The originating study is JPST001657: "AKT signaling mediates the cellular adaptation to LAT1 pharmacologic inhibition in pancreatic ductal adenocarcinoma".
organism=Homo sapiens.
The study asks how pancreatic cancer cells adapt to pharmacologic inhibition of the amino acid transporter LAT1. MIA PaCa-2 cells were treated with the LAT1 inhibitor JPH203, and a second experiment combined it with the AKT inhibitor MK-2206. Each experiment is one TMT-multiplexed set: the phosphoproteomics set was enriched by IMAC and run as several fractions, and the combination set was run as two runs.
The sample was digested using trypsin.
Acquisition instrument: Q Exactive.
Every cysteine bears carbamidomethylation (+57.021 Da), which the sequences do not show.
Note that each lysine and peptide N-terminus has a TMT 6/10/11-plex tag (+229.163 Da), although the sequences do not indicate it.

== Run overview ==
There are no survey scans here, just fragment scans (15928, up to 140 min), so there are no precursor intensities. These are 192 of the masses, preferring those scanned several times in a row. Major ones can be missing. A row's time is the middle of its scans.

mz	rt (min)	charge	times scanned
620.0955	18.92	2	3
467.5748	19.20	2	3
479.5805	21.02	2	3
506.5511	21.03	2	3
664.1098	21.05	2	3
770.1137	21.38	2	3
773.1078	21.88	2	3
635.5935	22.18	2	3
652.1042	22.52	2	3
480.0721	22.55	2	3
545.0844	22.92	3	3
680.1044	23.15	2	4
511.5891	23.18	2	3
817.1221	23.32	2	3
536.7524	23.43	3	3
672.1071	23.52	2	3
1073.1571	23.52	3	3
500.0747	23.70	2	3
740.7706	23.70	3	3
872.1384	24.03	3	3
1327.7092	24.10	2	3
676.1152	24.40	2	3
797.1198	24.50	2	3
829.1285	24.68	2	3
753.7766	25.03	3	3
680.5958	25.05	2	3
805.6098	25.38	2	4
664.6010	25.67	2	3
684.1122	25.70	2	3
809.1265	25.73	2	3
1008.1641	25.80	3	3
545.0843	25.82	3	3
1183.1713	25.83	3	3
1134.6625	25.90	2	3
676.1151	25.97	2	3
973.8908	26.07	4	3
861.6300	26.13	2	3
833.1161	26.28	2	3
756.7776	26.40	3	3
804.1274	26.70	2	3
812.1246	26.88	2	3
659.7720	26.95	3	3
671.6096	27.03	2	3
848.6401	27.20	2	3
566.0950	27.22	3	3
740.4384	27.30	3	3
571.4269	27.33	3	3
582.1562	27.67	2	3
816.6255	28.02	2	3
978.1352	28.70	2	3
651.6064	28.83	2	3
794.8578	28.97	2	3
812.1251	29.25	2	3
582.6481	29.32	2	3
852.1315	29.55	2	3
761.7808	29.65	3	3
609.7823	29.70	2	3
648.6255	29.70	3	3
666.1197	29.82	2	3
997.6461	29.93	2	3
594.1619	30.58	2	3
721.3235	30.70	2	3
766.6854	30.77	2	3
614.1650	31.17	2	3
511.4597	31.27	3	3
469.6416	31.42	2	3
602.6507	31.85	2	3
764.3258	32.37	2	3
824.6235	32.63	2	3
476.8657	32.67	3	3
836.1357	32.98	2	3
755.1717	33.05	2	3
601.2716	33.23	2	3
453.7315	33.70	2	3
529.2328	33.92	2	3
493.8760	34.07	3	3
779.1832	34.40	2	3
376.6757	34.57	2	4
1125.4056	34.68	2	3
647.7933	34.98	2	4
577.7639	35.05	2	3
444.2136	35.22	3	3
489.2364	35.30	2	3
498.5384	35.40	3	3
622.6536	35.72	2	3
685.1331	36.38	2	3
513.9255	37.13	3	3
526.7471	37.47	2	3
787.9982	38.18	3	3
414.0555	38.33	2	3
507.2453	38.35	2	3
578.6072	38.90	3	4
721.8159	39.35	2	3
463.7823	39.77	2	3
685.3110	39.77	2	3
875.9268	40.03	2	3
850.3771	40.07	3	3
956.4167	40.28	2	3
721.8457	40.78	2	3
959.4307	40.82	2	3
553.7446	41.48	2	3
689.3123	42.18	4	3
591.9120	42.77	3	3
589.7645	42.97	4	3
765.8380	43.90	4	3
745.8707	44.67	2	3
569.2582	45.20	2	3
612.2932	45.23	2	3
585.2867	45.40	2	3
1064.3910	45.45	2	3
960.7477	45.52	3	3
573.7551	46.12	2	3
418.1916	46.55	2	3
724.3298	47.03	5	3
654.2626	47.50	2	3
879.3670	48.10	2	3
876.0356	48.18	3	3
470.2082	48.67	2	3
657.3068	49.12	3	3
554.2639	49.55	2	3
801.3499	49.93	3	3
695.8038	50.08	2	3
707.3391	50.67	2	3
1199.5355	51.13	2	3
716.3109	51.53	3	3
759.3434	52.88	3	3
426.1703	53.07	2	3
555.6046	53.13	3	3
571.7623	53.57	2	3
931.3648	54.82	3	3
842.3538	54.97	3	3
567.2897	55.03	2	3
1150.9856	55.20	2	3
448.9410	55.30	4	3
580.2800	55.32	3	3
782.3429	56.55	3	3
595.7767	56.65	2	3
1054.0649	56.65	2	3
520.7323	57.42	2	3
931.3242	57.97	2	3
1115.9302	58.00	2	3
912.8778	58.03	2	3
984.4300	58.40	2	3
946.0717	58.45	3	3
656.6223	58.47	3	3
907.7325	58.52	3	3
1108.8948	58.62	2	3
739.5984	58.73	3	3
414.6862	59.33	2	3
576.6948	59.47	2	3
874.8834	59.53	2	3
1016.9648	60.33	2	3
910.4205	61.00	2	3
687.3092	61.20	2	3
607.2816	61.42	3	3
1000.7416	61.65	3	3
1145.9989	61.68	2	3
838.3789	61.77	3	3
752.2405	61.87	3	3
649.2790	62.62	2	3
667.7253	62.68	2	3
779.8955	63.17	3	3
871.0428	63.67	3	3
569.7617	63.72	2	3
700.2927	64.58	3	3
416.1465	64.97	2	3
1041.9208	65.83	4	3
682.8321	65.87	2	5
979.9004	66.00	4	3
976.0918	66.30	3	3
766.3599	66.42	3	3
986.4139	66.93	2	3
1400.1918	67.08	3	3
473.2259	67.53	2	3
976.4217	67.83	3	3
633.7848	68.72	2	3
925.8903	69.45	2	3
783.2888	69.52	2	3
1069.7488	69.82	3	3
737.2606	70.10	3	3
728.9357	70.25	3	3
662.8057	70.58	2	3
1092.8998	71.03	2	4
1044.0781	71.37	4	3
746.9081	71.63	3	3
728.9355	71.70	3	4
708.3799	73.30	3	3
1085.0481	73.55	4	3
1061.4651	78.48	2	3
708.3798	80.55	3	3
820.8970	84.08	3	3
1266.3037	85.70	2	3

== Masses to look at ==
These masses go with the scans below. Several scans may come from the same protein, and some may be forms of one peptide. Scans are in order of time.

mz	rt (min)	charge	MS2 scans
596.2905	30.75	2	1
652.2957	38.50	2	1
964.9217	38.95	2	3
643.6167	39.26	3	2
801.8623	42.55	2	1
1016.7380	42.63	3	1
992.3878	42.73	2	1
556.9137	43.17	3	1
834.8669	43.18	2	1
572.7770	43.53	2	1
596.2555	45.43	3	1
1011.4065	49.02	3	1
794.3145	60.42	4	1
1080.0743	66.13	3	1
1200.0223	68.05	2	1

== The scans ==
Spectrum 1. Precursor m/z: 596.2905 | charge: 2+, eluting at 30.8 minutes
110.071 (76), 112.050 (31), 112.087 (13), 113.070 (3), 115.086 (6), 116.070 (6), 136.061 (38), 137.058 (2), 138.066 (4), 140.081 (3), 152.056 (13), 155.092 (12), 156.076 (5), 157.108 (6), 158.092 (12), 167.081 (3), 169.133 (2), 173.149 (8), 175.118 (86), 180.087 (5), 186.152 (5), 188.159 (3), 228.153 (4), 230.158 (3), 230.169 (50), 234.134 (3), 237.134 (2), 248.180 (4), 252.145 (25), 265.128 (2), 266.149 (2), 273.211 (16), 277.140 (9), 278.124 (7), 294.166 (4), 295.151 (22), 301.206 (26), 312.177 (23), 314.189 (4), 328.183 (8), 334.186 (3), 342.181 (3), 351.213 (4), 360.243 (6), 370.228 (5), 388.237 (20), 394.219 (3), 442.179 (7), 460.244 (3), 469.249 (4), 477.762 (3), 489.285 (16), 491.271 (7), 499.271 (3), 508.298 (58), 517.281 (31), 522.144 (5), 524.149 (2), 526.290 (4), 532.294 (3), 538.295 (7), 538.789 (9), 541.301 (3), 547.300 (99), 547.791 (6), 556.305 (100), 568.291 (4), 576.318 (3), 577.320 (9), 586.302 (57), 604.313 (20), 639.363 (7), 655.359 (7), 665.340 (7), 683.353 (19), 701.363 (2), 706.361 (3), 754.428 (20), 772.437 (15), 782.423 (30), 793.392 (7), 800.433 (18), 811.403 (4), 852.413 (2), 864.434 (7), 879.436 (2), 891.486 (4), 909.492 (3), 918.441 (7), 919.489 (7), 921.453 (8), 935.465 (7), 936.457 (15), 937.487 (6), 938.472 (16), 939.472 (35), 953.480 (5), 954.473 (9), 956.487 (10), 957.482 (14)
Fragment ions:
175.118 y1
312.177 y2
508.298 y4
301.206 b1
388.237 b2
517.281 b3
157.108 y1-H2O
158.092 y1-NH3
294.166 y2-H2O
295.151 y2-NH3
394.219 y3-NH3
491.271 y4-NH3
577.320 y5-H3PO4
706.361 y6-H3PO4
793.392 y7-H3PO4
370.228 b2-H2O
499.271 b3-H2O
586.302 b4-H3PO4
683.353 b5-H3PO4
782.423 b6-H3PO4
919.489 b7-H3PO4
460.244 b7-H3PO4++
273.211 a1
360.243 a2
489.285 a3
547.300 p-H3PO4++
237.134 internal VH
334.186 internal PVH
110.071 imm H
112.087 imm R-NH3
230.169 cleaved tag
Assignment: ASES(ph)PVHR
Confidence in the match: 99%
Alternatives: none in contention
Protein: Polyisoprenoid diphosphate/phosphate phosphohydrolase PLPP6 (PLPP6, Q8IY26)

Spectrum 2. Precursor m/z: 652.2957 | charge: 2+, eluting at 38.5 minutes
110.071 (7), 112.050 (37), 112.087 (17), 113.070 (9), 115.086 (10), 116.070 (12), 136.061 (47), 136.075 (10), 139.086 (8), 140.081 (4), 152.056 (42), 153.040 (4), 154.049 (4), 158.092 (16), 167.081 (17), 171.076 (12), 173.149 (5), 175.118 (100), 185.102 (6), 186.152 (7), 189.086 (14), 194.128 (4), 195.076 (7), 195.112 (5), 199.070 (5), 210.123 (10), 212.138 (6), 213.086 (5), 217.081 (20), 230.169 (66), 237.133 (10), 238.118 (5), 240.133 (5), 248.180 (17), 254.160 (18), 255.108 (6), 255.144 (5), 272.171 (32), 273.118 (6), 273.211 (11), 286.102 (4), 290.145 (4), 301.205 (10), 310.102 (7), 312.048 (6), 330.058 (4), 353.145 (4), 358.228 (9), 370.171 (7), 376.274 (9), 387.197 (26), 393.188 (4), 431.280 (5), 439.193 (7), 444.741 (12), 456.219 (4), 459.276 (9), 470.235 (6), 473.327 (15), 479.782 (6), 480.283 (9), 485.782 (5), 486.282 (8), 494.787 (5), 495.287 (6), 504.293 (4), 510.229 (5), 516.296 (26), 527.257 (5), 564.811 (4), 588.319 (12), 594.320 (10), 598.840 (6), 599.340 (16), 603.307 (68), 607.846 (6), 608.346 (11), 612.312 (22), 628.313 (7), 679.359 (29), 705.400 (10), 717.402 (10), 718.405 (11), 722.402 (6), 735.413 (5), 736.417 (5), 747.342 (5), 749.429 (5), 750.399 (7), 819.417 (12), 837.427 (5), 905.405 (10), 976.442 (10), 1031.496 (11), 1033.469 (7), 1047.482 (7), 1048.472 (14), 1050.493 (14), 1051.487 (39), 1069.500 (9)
Fragment ions:
175.118 y1
290.145 y2
387.197 y3
301.205 b1
358.228 b2
459.276 b3
516.296 b4
679.359 b5
750.399 b6
158.092 y1-NH3
273.118 y2-NH3
370.171 y3-NH3
456.219 y4-H3PO4
527.257 y5-H3PO4
747.342 y7-H3PO4
905.405 y9-H3PO4
819.417 b7-H3PO4
1031.496 b9-H3PO4
273.211 a1
431.280 a3
722.402 a6
603.307 p-H3PO4++
112.087 imm R-NH3
136.075 imm Y
230.169 cleaved tag
Assignment: AGTGYAS(ph)PDR
Confidence in the match: 99%
Alternatives: none in contention
Protein: WD repeat-containing protein 62 (WDR62, O43379)

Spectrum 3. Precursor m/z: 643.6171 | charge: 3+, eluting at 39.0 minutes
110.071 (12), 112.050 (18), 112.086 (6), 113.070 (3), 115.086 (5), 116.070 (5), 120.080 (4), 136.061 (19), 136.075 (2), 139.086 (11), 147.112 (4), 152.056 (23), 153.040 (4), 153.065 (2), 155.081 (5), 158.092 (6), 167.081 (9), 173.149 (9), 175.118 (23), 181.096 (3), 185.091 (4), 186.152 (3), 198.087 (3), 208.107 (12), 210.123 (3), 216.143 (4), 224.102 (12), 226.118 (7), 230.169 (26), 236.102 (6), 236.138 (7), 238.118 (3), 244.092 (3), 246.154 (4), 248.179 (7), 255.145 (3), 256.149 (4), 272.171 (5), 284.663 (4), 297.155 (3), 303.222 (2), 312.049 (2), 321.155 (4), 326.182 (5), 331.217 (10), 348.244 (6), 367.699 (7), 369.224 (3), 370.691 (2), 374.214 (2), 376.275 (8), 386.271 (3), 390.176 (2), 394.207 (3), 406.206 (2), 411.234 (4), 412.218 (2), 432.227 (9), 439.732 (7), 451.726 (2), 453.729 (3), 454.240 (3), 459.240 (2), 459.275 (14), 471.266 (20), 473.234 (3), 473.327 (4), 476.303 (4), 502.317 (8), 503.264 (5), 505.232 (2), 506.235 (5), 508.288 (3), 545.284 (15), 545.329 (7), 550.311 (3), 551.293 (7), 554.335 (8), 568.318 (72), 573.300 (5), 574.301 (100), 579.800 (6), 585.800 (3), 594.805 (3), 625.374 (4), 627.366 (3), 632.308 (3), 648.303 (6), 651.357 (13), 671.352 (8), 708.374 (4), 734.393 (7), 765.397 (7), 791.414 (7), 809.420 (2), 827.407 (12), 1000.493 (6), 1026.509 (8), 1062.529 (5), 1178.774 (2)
Fragment ions:
175.118 y1
246.154 y2
374.214 y3
471.266 y4
236.138 y4++
568.318 y5
284.663 y5++
331.217 b1
459.275 b2
574.301 b3
671.352 b4
158.092 y1-NH3
454.240 y4-NH3
551.293 y5-NH3
651.357 y6-H3PO4
326.182 y6-H3PO4++
809.420 y8-H3PO4
827.407 b6-H3PO4
303.222 a1
155.081 internal PG
167.081 internal SP-H2O
185.091 internal SP
226.118 internal PQ
244.092 internal QD
297.155 internal PQA
394.207 internal PPQA
112.086 imm R-NH3
230.169 cleaved tag
Assignment: TQDPS(ph)SPGTT(ph)PPQAR
Confidence in the match: 50%
Alternatives: TQDPSS(ph)PGTT(ph)PPQAR (prob. 45%)
Localization is not certain.
Protein: Chromatin assembly factor 1 subunit B (CHAF1B, Q13112)

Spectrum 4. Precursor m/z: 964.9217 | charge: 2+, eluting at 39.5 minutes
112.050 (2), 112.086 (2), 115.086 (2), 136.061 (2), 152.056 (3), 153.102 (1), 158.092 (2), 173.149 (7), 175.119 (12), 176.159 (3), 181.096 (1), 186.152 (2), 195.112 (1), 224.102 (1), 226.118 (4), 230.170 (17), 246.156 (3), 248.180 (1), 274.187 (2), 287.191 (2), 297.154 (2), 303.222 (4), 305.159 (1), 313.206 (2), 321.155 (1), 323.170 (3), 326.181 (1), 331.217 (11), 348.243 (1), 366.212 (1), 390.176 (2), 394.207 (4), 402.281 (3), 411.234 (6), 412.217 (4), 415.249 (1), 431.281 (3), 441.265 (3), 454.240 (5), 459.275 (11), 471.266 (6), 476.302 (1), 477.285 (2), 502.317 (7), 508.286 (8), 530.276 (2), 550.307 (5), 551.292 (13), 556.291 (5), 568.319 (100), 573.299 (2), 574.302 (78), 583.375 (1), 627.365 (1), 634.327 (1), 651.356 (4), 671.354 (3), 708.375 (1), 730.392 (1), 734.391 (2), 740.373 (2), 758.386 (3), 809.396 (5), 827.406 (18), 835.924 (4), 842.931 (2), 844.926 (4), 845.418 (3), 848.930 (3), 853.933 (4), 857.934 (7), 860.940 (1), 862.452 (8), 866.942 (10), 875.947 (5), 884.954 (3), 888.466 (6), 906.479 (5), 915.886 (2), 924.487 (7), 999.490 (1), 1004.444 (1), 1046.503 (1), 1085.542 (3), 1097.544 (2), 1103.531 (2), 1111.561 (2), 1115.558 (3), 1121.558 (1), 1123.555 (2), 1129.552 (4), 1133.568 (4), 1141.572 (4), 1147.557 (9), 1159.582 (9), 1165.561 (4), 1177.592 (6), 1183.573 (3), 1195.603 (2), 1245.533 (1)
Fragment ions:
175.119 y1
246.156 y2
471.266 y4
568.319 y5
331.217 b1
459.275 b2
574.302 b3
671.354 b4
758.386 b5
158.092 y1-NH3
454.240 y4-NH3
551.292 y5-NH3
651.356 y6-H3PO4
906.479 y9-H3PO4
441.265 b2-H2O
556.291 b3-H2O
740.373 b5-H2O
827.406 b6-H3PO4
303.222 a1
431.281 a2
730.392 a5
195.112 internal PP
226.118 internal PQ
297.154 internal PQA
323.170 internal PPQ
394.207 internal PPQA
112.086 imm R-NH3
230.170 cleaved tag
Assignment: TQDPSS(ph)PGTT(ph)PPQAR
Confidence in the match: 90%
Alternatives: none in contention
Protein: Chromatin assembly factor 1 subunit B (CHAF1B, Q13112)

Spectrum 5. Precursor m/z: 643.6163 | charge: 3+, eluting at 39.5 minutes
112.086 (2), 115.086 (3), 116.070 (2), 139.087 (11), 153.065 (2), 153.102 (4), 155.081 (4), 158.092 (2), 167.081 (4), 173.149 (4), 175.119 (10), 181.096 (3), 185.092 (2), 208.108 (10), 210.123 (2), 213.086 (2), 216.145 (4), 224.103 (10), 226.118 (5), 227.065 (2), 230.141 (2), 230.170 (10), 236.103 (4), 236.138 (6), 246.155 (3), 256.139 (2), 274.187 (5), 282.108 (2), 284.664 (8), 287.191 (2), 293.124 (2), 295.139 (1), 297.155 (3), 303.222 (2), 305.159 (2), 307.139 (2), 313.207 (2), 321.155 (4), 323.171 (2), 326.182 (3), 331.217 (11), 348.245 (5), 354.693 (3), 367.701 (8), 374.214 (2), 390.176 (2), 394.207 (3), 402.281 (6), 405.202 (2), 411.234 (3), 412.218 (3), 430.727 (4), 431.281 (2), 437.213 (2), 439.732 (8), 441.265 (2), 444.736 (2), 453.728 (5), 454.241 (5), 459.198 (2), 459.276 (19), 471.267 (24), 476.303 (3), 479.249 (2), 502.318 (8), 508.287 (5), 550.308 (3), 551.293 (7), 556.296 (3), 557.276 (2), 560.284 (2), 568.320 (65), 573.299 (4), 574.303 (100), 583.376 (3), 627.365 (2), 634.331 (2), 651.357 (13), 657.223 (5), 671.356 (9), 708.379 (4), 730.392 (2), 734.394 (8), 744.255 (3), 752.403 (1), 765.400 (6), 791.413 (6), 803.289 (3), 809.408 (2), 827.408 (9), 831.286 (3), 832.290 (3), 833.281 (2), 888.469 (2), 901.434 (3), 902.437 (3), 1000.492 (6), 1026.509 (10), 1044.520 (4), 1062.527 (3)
The same neutral mass as scan 4, in a different charge state and at about the same time. Recurring here: that scan's b1, b2, b3, b4, y1, y2, y4 and y5.
Fragment ions:
175.119 y1
246.155 y2
374.214 y3
471.267 y4
236.138 y4++
568.320 y5
284.664 y5++
331.217 b1
459.276 b2
574.303 b3
671.356 b4
158.092 y1-NH3
454.241 y4-NH3
551.293 y5-NH3
651.357 y6-H3PO4
326.182 y6-H3PO4++
752.403 y7-H3PO4
441.265 b2-H2O
556.296 b3-H2O
557.276 b3-NH3
827.408 b6-H3PO4
303.222 a1
431.281 a2
155.081 internal PG
167.081 internal PS-H2O
185.092 internal PS
213.086 internal DP
226.118 internal PQ
297.155 internal PQA
323.171 internal PPQ
394.207 internal PPQA
112.086 imm R-NH3
230.170 cleaved tag
Assignment: TQDPSS(ph)PGTT(ph)PPQAR
Confidence in the match: 80%
Alternatives: TQDPS(ph)SPGTT(ph)PPQAR (prob. 20%)
Localization is not certain.
Protein: Chromatin assembly factor 1 subunit B (CHAF1B, Q13112)

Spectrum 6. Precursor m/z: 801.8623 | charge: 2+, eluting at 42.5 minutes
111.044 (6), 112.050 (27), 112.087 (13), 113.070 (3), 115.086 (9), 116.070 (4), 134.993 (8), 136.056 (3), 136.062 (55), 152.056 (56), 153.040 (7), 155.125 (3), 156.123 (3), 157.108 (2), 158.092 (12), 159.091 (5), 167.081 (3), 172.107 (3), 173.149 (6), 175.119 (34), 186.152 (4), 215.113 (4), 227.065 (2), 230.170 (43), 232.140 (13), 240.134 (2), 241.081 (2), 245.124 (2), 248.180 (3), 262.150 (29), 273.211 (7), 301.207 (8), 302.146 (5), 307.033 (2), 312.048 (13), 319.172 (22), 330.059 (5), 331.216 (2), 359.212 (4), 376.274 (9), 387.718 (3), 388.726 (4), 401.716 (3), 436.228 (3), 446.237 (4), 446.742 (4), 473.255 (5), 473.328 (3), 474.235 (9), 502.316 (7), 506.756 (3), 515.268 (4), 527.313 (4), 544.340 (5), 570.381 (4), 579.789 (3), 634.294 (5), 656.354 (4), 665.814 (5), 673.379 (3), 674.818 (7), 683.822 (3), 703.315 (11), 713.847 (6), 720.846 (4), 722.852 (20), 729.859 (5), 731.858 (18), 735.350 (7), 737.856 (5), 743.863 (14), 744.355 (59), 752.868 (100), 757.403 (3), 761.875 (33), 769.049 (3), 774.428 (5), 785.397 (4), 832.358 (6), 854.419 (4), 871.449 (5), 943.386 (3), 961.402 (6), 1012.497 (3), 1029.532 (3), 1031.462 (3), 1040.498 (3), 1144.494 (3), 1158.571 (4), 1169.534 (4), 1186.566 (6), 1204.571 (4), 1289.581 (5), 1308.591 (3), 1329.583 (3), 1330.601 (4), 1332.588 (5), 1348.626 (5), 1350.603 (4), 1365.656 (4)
Fragment ions:
175.119 y1
232.140 y2
319.172 y3
634.294 y5
301.207 b1
544.340 b3
673.379 b4
401.716 b5++
157.108 y1-H2O
158.092 y1-NH3
215.113 y2-NH3
302.146 y3-NH3
703.315 y6-H3PO4
832.358 y7-H3PO4
961.402 y8-H3PO4
527.313 b3-NH3
656.354 b4-NH3
785.397 b5-NH3
871.449 b6-H3PO4
436.228 b6-H3PO4++
1186.566 b8-H3PO4
665.814 b10-H3PO4++
273.211 a1
752.868 p-H3PO4++
112.087 imm R-NH3
159.091 imm W
230.170 cleaved tag
Assignment: ASREES(ph)WESGR
Confidence in the match: 99%
Alternatives: none in contention
Protein: Isoform 3 of Putative RNA-binding protein Luc7-like 1 (LUC7L, Q9NQ29-3) (or a close relative)

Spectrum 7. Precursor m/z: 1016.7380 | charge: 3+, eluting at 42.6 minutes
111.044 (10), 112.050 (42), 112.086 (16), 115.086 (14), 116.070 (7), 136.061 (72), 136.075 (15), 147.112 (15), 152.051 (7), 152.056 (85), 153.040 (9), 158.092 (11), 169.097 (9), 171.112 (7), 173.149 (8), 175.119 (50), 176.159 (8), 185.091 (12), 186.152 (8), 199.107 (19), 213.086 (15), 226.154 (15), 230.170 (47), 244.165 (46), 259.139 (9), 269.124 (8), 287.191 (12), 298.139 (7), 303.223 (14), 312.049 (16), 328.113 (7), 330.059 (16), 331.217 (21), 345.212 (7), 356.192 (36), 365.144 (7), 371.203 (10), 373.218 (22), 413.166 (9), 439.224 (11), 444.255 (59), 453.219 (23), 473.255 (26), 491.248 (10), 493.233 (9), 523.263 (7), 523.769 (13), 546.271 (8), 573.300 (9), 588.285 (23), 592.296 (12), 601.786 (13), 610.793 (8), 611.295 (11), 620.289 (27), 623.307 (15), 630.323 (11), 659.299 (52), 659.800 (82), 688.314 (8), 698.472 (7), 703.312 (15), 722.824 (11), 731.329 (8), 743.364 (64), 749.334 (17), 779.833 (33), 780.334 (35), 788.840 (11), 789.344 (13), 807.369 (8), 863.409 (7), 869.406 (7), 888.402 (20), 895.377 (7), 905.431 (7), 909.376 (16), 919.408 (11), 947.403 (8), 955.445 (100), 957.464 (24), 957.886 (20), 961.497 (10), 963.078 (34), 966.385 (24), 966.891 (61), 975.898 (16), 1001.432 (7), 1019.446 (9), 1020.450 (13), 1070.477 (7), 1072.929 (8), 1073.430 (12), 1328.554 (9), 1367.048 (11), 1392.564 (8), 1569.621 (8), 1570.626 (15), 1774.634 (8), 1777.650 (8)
Fragment ions:
175.119 y1
373.218 y3
444.255 y4
573.300 y5
807.369 y7
1019.446 y9
1392.564 y12
331.217 b1
491.248 b2
620.289 b3
749.334 b4
905.431 b5
453.219 b5++
601.786 b8++
659.299 b9++
158.092 y1-NH3
259.139 y2-NH3
356.192 y3-NH3
703.312 y6-NH3
743.364 y7-CH4SO
789.344 y7-H2O
955.445 y9-CH4SO
1001.432 y9-H2O
1070.477 y10-CH4SO
1328.554 y12-CH4SO
731.329 b4-H2O
888.402 b5-NH3
493.233 b6-NH3++
779.833 b12-H3PO4++
966.385 b15-H3PO4++
303.223 a1
592.296 a3
298.139 internal PAE
328.113 internal DPD
413.166 internal PAED
112.086 imm R-NH3
230.170 cleaved tag
659.800 b9++ M+1
780.334 b12-H3PO4++ M+1
Assignment: TCEERPAEDGS(ph)DEEDPDSM(ox)EAPTR
Confidence in the match: 98%
Alternatives: none in contention
Protein: WD repeat-containing protein 55 (WDR55, Q9H6Y2)

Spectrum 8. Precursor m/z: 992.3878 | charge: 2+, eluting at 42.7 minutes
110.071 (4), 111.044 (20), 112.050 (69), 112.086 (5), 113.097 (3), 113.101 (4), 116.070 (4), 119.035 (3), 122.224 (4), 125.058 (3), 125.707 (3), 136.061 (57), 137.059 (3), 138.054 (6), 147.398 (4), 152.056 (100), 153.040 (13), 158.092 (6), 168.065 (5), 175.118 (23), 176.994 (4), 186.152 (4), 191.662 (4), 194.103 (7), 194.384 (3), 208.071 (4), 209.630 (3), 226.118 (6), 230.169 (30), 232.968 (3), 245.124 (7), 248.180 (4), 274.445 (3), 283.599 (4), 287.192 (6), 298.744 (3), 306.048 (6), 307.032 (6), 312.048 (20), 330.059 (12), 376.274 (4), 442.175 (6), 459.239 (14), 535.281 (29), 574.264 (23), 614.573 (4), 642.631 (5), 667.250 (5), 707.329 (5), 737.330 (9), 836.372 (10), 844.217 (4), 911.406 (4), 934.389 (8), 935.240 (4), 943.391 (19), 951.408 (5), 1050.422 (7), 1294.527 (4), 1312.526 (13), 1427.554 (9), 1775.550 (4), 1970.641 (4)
Fragment ions:
175.118 y1
535.281 y5
707.329 y7
836.372 y8
951.408 y9
287.192 b1
459.239 b3
574.264 b4
737.330 b5
158.092 y1-NH3
245.124 y2-NH3
1312.526 y12-H3PO4
1427.554 y13-H3PO4
1050.422 b8-H3PO4
943.391 p-H3PO4++
112.086 imm R-NH3
230.169 cleaved tag
Assignment: GGDDYS(ph)EDEGDSSVSR
Confidence in the match: 99%
Alternatives: none in contention
Protein: HAUS augmin-like complex subunit 7 (HAUS7, Q99871)

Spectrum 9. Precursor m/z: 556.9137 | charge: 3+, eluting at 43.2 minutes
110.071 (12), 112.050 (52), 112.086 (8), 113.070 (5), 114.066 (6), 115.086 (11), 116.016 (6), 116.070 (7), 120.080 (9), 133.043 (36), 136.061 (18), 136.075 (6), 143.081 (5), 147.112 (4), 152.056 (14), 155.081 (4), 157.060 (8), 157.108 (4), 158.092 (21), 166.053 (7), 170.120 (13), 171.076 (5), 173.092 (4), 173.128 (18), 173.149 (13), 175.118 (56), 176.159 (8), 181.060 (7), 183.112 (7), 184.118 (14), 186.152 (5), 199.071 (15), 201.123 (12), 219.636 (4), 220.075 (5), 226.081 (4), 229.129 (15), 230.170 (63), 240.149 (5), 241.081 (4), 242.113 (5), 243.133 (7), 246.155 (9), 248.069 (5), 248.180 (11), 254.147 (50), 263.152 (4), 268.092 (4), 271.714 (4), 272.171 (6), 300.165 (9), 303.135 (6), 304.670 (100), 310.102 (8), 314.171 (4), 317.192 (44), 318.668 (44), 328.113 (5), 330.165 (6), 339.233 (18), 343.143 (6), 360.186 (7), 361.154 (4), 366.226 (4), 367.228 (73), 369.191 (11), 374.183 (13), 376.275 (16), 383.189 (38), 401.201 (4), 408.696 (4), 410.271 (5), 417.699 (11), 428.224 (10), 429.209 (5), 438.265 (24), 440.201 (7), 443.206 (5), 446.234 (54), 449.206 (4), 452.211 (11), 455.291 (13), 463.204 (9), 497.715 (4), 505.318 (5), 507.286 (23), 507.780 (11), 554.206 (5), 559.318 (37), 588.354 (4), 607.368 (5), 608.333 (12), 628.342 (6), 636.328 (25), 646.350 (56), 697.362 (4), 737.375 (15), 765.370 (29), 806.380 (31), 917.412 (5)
Fragment ions:
175.118 y1
246.155 y2
317.192 y3
446.234 y4
559.318 y5
646.350 y6
806.380 y7
367.228 b1
184.118 b1++
438.265 b2
219.636 b2++
303.135 b3++
157.108 y1-H2O
158.092 y1-NH3
229.129 y2-NH3
300.165 y3-NH3
428.224 y4-H2O
429.209 y4-NH3
628.342 y6-H2O
917.412 y8-H2O
507.286 b3-H3PO4
254.147 b3-H3PO4++
636.328 b4-H3PO4
318.668 b4-H3PO4++
765.370 b5-H3PO4
383.189 b5-H3PO4++
463.204 b6-H3PO4++
339.233 a1
410.271 a2
115.086 internal AA-CO
143.081 internal AA
173.128 internal SL-CO
183.112 internal SL-H2O
201.123 internal SL
220.075 internal CS-CO
243.133 internal LE
248.069 internal CS
314.171 internal LEA
330.165 internal SLE
343.143 internal CSL-H2O
361.154 internal CSL
401.201 internal SLEA
110.071 imm H
112.086 imm R-NH3
133.043 imm C(cam)
230.170 cleaved tag
Assignment: HAS(ph)EECSLEAAR
Confidence in the match: 99%
Alternatives: none in contention
Protein: Structure-specific endonuclease subunit SLX4 (SLX4, Q8IY92)

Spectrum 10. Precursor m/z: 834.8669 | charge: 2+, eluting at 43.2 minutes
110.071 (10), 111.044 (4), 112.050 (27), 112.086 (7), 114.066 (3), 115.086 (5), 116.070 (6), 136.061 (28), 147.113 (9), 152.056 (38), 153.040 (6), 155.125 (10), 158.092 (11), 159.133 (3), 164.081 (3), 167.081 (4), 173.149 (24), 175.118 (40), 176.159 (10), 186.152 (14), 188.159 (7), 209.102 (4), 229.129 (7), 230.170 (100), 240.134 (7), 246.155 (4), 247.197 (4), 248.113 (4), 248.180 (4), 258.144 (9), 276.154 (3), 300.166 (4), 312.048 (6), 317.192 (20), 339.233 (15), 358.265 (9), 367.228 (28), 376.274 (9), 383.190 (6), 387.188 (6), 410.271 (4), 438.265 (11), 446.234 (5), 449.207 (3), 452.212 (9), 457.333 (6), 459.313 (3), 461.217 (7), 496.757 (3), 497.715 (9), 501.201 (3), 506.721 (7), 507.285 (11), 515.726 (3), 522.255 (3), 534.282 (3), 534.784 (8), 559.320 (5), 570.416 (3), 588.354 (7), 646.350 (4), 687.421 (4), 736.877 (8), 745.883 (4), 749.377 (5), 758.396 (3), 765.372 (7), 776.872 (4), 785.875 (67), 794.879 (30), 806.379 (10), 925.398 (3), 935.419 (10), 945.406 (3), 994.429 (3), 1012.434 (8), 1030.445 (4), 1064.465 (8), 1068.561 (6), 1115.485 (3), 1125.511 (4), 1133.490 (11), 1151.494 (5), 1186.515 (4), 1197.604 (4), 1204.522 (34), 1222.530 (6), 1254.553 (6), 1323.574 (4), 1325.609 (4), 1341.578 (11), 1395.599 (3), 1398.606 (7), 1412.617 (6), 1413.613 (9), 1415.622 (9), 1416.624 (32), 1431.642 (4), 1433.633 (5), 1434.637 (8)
The same neutral mass as scan 9, at another charge and at about the same time. Shared peaks include scan 9's b2, y1, y2, y3, y4, y5, y6 and y7.
Fragment ions:
175.118 y1
246.155 y2
317.192 y3
446.234 y4
559.320 y5
646.350 y6
806.379 y7
935.419 y8
1064.465 y9
367.228 b1
438.265 b2
158.092 y1-NH3
229.129 y2-NH3
300.166 y3-NH3
1133.490 y10-H3PO4
1204.522 y11-H3PO4
507.285 b3-H3PO4
765.372 b5-H3PO4
925.398 b6-H3PO4
1012.434 b7-H3PO4
506.721 b7-H3PO4++
1125.511 b8-H3PO4
1254.553 b9-H3PO4
339.233 a1
410.271 a2
785.875 p-H3PO4++
110.071 imm H
112.086 imm R-NH3
230.170 cleaved tag
Assignment: HAS(ph)EECSLEAAR
Confidence in the match: 99%
Alternatives: none in contention
Protein: Structure-specific endonuclease subunit SLX4 (SLX4, Q8IY92)

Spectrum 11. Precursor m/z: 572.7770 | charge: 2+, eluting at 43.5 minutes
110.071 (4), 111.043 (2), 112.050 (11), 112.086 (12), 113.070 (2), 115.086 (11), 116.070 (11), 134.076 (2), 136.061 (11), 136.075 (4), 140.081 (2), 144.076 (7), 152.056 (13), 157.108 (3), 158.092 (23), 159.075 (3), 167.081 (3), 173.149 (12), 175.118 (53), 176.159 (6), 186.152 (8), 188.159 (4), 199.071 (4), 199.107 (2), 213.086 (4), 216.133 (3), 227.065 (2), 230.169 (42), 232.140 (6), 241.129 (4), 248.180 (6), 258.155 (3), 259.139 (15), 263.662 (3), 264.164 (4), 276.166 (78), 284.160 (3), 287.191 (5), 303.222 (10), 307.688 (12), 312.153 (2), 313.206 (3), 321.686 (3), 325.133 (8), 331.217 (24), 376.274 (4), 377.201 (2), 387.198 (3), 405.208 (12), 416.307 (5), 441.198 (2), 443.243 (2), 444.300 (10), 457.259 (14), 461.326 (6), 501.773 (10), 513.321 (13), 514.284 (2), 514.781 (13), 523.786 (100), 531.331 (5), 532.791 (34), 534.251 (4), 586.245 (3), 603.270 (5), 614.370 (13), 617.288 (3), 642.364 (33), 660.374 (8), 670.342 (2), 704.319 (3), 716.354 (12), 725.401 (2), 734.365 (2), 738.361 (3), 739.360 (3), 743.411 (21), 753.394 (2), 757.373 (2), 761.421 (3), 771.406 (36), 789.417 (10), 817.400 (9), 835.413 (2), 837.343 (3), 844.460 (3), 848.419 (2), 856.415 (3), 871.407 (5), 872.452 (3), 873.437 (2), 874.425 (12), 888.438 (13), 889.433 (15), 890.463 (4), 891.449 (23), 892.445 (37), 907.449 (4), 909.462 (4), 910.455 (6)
Fragment ions:
175.118 y1
276.166 y2
405.208 y3
534.251 y4
331.217 b1
444.300 b2
157.108 y1-H2O
158.092 y1-NH3
258.155 y2-H2O
259.139 y2-NH3
387.198 y3-H2O
603.270 y5-H3PO4
716.354 y6-H3PO4
513.321 b3-H3PO4
642.364 b4-H3PO4
771.406 b5-H3PO4
872.452 b6-H3PO4
303.222 a1
416.307 a2
523.786 p-H3PO4++
112.086 imm R-NH3
230.169 cleaved tag
Assignment: TLS(ph)EETR
Confidence in the match: 99%
Alternatives: none in contention
Protein: ATPase family AAA domain-containing protein 3A (ATAD3A, Q9NVI7) (or a close relative)

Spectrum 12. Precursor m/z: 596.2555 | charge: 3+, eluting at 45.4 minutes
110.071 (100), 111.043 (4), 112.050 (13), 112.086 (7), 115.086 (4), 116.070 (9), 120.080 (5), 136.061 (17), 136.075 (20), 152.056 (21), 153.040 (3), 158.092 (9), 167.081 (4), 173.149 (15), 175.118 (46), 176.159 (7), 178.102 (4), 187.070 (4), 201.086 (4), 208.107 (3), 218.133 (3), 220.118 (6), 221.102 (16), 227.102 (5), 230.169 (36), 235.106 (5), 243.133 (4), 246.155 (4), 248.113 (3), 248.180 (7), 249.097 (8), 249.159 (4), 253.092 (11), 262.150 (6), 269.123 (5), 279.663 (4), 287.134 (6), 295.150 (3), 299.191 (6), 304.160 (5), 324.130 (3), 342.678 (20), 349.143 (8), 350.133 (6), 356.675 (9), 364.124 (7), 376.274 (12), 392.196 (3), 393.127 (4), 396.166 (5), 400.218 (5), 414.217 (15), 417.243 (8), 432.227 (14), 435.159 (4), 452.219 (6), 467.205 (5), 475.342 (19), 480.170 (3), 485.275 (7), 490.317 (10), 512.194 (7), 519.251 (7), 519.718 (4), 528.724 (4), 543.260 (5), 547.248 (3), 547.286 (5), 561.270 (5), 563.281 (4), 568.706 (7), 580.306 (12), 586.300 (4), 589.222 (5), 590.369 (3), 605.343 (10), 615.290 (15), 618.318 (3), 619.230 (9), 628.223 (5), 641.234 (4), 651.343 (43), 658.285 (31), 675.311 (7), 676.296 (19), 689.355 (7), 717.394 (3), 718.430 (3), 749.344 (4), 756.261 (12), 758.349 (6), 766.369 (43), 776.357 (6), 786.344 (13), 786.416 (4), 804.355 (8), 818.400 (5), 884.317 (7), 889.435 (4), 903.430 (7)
Fragment ions:
175.118 y1
304.160 y2
417.243 y3
580.306 y4
651.343 y5
766.369 y6
903.430 y7
452.219 y7++
512.194 b2
641.234 b3
756.261 b4
884.317 b5
568.706 b7++
158.092 y1-NH3
287.134 y2-NH3
400.218 y3-NH3
563.281 y4-NH3
749.344 y6-NH3
414.217 b2-H3PO4
543.260 b3-H3PO4
658.285 b4-H3PO4
786.344 b5-H3PO4
519.718 b7-H3PO4++
187.070 internal DA
235.106 internal AY
243.133 internal LE
253.092 internal HD
324.130 internal HDA
350.133 internal DAY
110.071 imm H
112.086 imm R-NH3
136.075 imm Y
230.169 cleaved tag
Assignment: S(ph)DEDQHDAYLER
Confidence in the match: 99%
Alternatives: none in contention
Protein: FACT complex subunit SSRP1 (SSRP1, Q08945)

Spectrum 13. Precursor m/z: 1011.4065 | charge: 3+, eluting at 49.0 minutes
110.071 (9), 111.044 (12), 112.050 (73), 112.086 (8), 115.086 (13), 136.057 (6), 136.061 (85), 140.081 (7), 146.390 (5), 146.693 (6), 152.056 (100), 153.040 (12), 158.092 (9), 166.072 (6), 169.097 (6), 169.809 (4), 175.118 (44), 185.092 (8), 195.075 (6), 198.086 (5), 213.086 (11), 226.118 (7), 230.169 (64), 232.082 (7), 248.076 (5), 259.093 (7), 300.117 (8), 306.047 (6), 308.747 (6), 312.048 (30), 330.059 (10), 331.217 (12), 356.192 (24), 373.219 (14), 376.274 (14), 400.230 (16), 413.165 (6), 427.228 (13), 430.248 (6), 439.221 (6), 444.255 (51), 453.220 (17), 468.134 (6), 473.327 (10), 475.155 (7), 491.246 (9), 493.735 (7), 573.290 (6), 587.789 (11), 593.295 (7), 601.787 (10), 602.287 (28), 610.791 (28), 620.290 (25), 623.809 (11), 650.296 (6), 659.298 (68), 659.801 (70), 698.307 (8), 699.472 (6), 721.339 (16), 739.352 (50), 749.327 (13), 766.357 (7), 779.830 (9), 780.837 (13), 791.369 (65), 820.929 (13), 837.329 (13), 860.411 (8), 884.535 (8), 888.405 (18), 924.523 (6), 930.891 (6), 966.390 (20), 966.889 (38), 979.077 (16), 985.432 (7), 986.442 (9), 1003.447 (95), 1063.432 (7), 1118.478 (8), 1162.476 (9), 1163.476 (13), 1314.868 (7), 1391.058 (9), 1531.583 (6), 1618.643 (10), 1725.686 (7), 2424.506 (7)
Compared with scan 7, this peptide measures about 15.99 Da lighter. Shared peaks include scan 7's b4, b5++, b8++, b9++, y1, y3, y4 and y5. Shifted by that mass: scan 7's y7 to 791.369, y9 to 1003.447.
Fragment ions:
175.118 y1
373.219 y3
444.255 y4
573.290 y5
791.369 y7
1003.447 y9
1118.478 y10
331.217 b1
491.246 b2
620.290 b3
749.327 b4
453.220 b5++
601.787 b8++
659.298 b9++
158.092 y1-NH3
356.192 y3-NH3
427.228 y4-NH3
985.432 y9-H2O
888.405 b5-NH3
650.296 b9-H2O++
779.830 b12-H3PO4++
966.390 b15-H3PO4++
721.339 a4
300.117 internal PDS
413.165 internal PAED
112.086 imm R-NH3
230.169 cleaved tag
659.801 b9++ M+1
966.889 b15-H3PO4++ M+1
986.442 y9-H2O M+1
Assignment: TCEERPAEDGS(ph)DEEDPDSMEAPTR
Confidence in the match: 99%
Alternatives: none in contention
Protein: WD repeat-containing protein 55 (WDR55, Q9H6Y2)

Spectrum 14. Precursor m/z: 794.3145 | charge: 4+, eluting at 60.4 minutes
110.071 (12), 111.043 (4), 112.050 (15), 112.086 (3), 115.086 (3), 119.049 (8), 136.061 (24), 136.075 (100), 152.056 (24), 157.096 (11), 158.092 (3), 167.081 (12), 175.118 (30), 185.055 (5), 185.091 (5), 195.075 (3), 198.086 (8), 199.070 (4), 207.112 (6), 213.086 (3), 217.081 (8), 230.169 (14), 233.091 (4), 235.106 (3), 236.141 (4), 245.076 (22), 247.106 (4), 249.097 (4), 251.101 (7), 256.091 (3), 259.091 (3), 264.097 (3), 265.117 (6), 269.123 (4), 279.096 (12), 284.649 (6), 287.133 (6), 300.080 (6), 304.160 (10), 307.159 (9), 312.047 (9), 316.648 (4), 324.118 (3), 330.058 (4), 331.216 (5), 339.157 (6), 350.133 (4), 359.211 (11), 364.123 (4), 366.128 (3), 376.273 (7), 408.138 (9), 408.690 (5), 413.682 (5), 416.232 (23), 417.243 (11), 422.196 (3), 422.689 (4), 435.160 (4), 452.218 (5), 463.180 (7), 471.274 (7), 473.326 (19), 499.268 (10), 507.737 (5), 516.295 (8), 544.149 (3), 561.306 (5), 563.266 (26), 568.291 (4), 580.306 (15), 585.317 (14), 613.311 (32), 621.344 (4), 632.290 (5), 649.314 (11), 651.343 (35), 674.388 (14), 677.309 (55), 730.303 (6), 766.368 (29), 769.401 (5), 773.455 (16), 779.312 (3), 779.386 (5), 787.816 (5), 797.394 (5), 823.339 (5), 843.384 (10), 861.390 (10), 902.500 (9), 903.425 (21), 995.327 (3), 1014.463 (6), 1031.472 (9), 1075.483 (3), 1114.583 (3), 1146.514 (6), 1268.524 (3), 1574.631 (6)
Against scan 12, this peptide measures about 1387.48 Da heavier. Shared peaks include that scan's y1, y2, y3, y4, y5, y6, y7 and y7++.
Fragment ions:
175.118 y1
304.160 y2
417.243 y3
580.306 y4
651.343 y5
766.368 y6
903.425 y7
452.218 y7++
1146.514 y9
359.211 b1
416.232 b2
563.266 b3
677.309 b4
861.390 b6
1268.524 b9
158.092 y1-NH3
287.133 y2-NH3
1014.463 y8-NH3
507.737 y8-NH3++
730.303 y12-H3PO4++
1574.631 y13-H3PO4
787.816 y13-H3PO4++
823.339 y14-H3PO4++
499.268 b3-CH4SO
613.311 b4-CH4SO
797.394 b6-CH4SO
843.384 b6-H2O
1075.483 b8-CH4SO
331.216 a1
649.314 a4
157.096 internal PS-CO
167.081 internal PS-H2O
185.091 internal PS
207.112 internal YA-CO
217.081 internal DE-CO
233.091 internal SY-H2O
235.106 internal YA
245.076 internal DE
251.101 internal SY
279.096 internal YD
350.133 internal YAD
366.128 internal SYD
408.138 internal YDE
463.180 internal PSYD
110.071 imm H
112.086 imm R-NH3
136.075 imm Y
230.169 cleaved tag
Assignment: EGM(ox)NPSYDEYADS(ph)DEDQHDAYLER
Confidence in the match: 99%
Alternatives: none in contention
Protein: FACT complex subunit SSRP1 (SSRP1, Q08945)

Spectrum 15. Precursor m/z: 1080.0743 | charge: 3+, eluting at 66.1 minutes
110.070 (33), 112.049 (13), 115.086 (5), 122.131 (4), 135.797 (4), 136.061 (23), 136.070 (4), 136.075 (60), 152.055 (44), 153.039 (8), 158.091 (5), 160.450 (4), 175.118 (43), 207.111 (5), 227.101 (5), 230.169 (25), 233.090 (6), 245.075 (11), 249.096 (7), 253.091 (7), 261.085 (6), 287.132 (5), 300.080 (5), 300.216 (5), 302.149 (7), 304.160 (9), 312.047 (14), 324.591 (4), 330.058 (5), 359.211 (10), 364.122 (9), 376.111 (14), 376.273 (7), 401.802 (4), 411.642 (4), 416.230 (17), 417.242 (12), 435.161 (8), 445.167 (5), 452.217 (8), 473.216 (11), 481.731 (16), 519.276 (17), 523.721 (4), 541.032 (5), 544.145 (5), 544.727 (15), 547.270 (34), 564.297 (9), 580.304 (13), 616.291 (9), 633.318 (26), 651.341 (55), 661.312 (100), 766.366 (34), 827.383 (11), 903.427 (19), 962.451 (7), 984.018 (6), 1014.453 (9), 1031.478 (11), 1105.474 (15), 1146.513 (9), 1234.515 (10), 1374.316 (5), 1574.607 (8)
Against scan 14, the neutral mass is about 63.97 Da heavier. Shared peaks include that scan's y2, y3, y4, y5, y6, y7, y7++ and y9.
Fragment ions:
175.118 y1
304.160 y2
417.242 y3
580.304 y4
651.341 y5
766.366 y6
903.427 y7
452.217 y7++
1031.478 y8
1146.513 y9
359.211 b1
416.230 b2
547.270 b3
661.312 b4
158.091 y1-NH3
287.132 y2-NH3
1014.453 y8-NH3
827.383 b6-H3PO4
1105.474 b8-H3PO4
1234.515 b9-H3PO4
519.276 a3
633.318 a4
245.075 internal DE
253.091 internal HD
110.070 imm H
136.075 imm Y
230.169 cleaved tag
Assignment: EGMNPS(ph)YDEYADS(ph)DEDQHDAYLER
Confidence in the match: 65%
Alternatives: EGMNPS(ph)YDEY(ph)ADSDEDQHDAYLER (prob. 30%)
Localization is not certain.
Protein: FACT complex subunit SSRP1 (SSRP1, Q08945)

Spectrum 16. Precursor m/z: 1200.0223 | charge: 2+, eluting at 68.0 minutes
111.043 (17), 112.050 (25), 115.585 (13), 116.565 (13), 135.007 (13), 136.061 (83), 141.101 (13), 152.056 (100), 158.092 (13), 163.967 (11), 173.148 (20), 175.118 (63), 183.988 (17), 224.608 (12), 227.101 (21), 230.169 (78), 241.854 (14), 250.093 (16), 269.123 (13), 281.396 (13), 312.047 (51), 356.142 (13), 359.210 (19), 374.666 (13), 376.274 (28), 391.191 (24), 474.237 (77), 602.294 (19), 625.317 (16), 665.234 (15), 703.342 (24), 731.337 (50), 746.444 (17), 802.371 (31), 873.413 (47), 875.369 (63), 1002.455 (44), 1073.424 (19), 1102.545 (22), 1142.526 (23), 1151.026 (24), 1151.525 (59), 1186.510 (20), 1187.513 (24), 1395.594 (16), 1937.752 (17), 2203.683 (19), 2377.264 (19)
Fragment ions:
175.118 y1
391.191 y3
875.369 y7
359.210 b1
474.237 b2
602.294 b3
731.337 b4
802.371 b5
873.413 b6
1002.455 b7
158.092 y1-NH3
1073.424 y9-H3PO4
1186.510 y10-H3PO4
703.342 a4
1151.026 p-H3PO4++
356.142 internal EPE
230.169 cleaved tag
1151.525 p-H3PO4++ M+1
1187.513 y10-H3PO4 M+1
Assignment: EDQEAAELLS(ph)EPEEESER
Confidence in the match: 99%
Alternatives: none in contention
Protein: E3 ubiquitin-protein ligase RNF213 (RNF213, Q63HN8)

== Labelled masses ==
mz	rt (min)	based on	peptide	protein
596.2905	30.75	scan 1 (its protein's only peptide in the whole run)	ASES(ph)PVHR	PLPP6 (rests on one peptide)
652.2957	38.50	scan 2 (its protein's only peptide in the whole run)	AGTGYAS(ph)PDR	WDR62 (rests on one peptide)
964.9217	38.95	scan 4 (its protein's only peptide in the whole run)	TQDPSS(ph)PGTT(ph)PPQAR	CHAF1B (rests on one peptide)
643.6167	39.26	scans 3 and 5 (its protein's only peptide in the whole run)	TQDPSS(ph)PGTT(ph)PPQAR (site uncertain)	CHAF1B (rests on one peptide)
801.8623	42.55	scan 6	ASREES(ph)WESGR	LUC7L (or a close relative)
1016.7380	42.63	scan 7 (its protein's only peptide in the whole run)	TCEERPAEDGS(ph)DEEDPDSM(ox)EAPTR	WDR55 (rests on one peptide)
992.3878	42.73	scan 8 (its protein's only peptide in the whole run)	GGDDYS(ph)EDEGDSSVSR	HAUS7 (rests on one peptide)
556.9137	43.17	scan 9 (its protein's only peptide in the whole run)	HAS(ph)EECSLEAAR	SLX4 (rests on one peptide)
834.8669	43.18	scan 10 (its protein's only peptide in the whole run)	HAS(ph)EECSLEAAR	SLX4 (rests on one peptide)
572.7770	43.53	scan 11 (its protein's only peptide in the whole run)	TLS(ph)EETR	ATAD3A (or a close relative) (rests on one peptide)
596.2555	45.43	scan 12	S(ph)DEDQHDAYLER	SSRP1
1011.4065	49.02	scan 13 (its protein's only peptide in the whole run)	TCEERPAEDGS(ph)DEEDPDSMEAPTR	WDR55 (rests on one peptide)
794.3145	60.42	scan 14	EGM(ox)NPSYDEYADS(ph)DEDQHDAYLER	SSRP1
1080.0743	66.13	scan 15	EGMNPS(ph)YDEYADS(ph)DEDQHDAYLER (site uncertain)	SSRP1
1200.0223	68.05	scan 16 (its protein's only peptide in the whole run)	EDQEAAELLS(ph)EPEEESER	RNF213 (rests on one peptide)

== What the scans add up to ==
- Scans 12, 14 and 15: 2 peptides of FACT complex subunit SSRP1 (SSRP1, Q08945). These scans cover residues 432-455 of its 709 residues.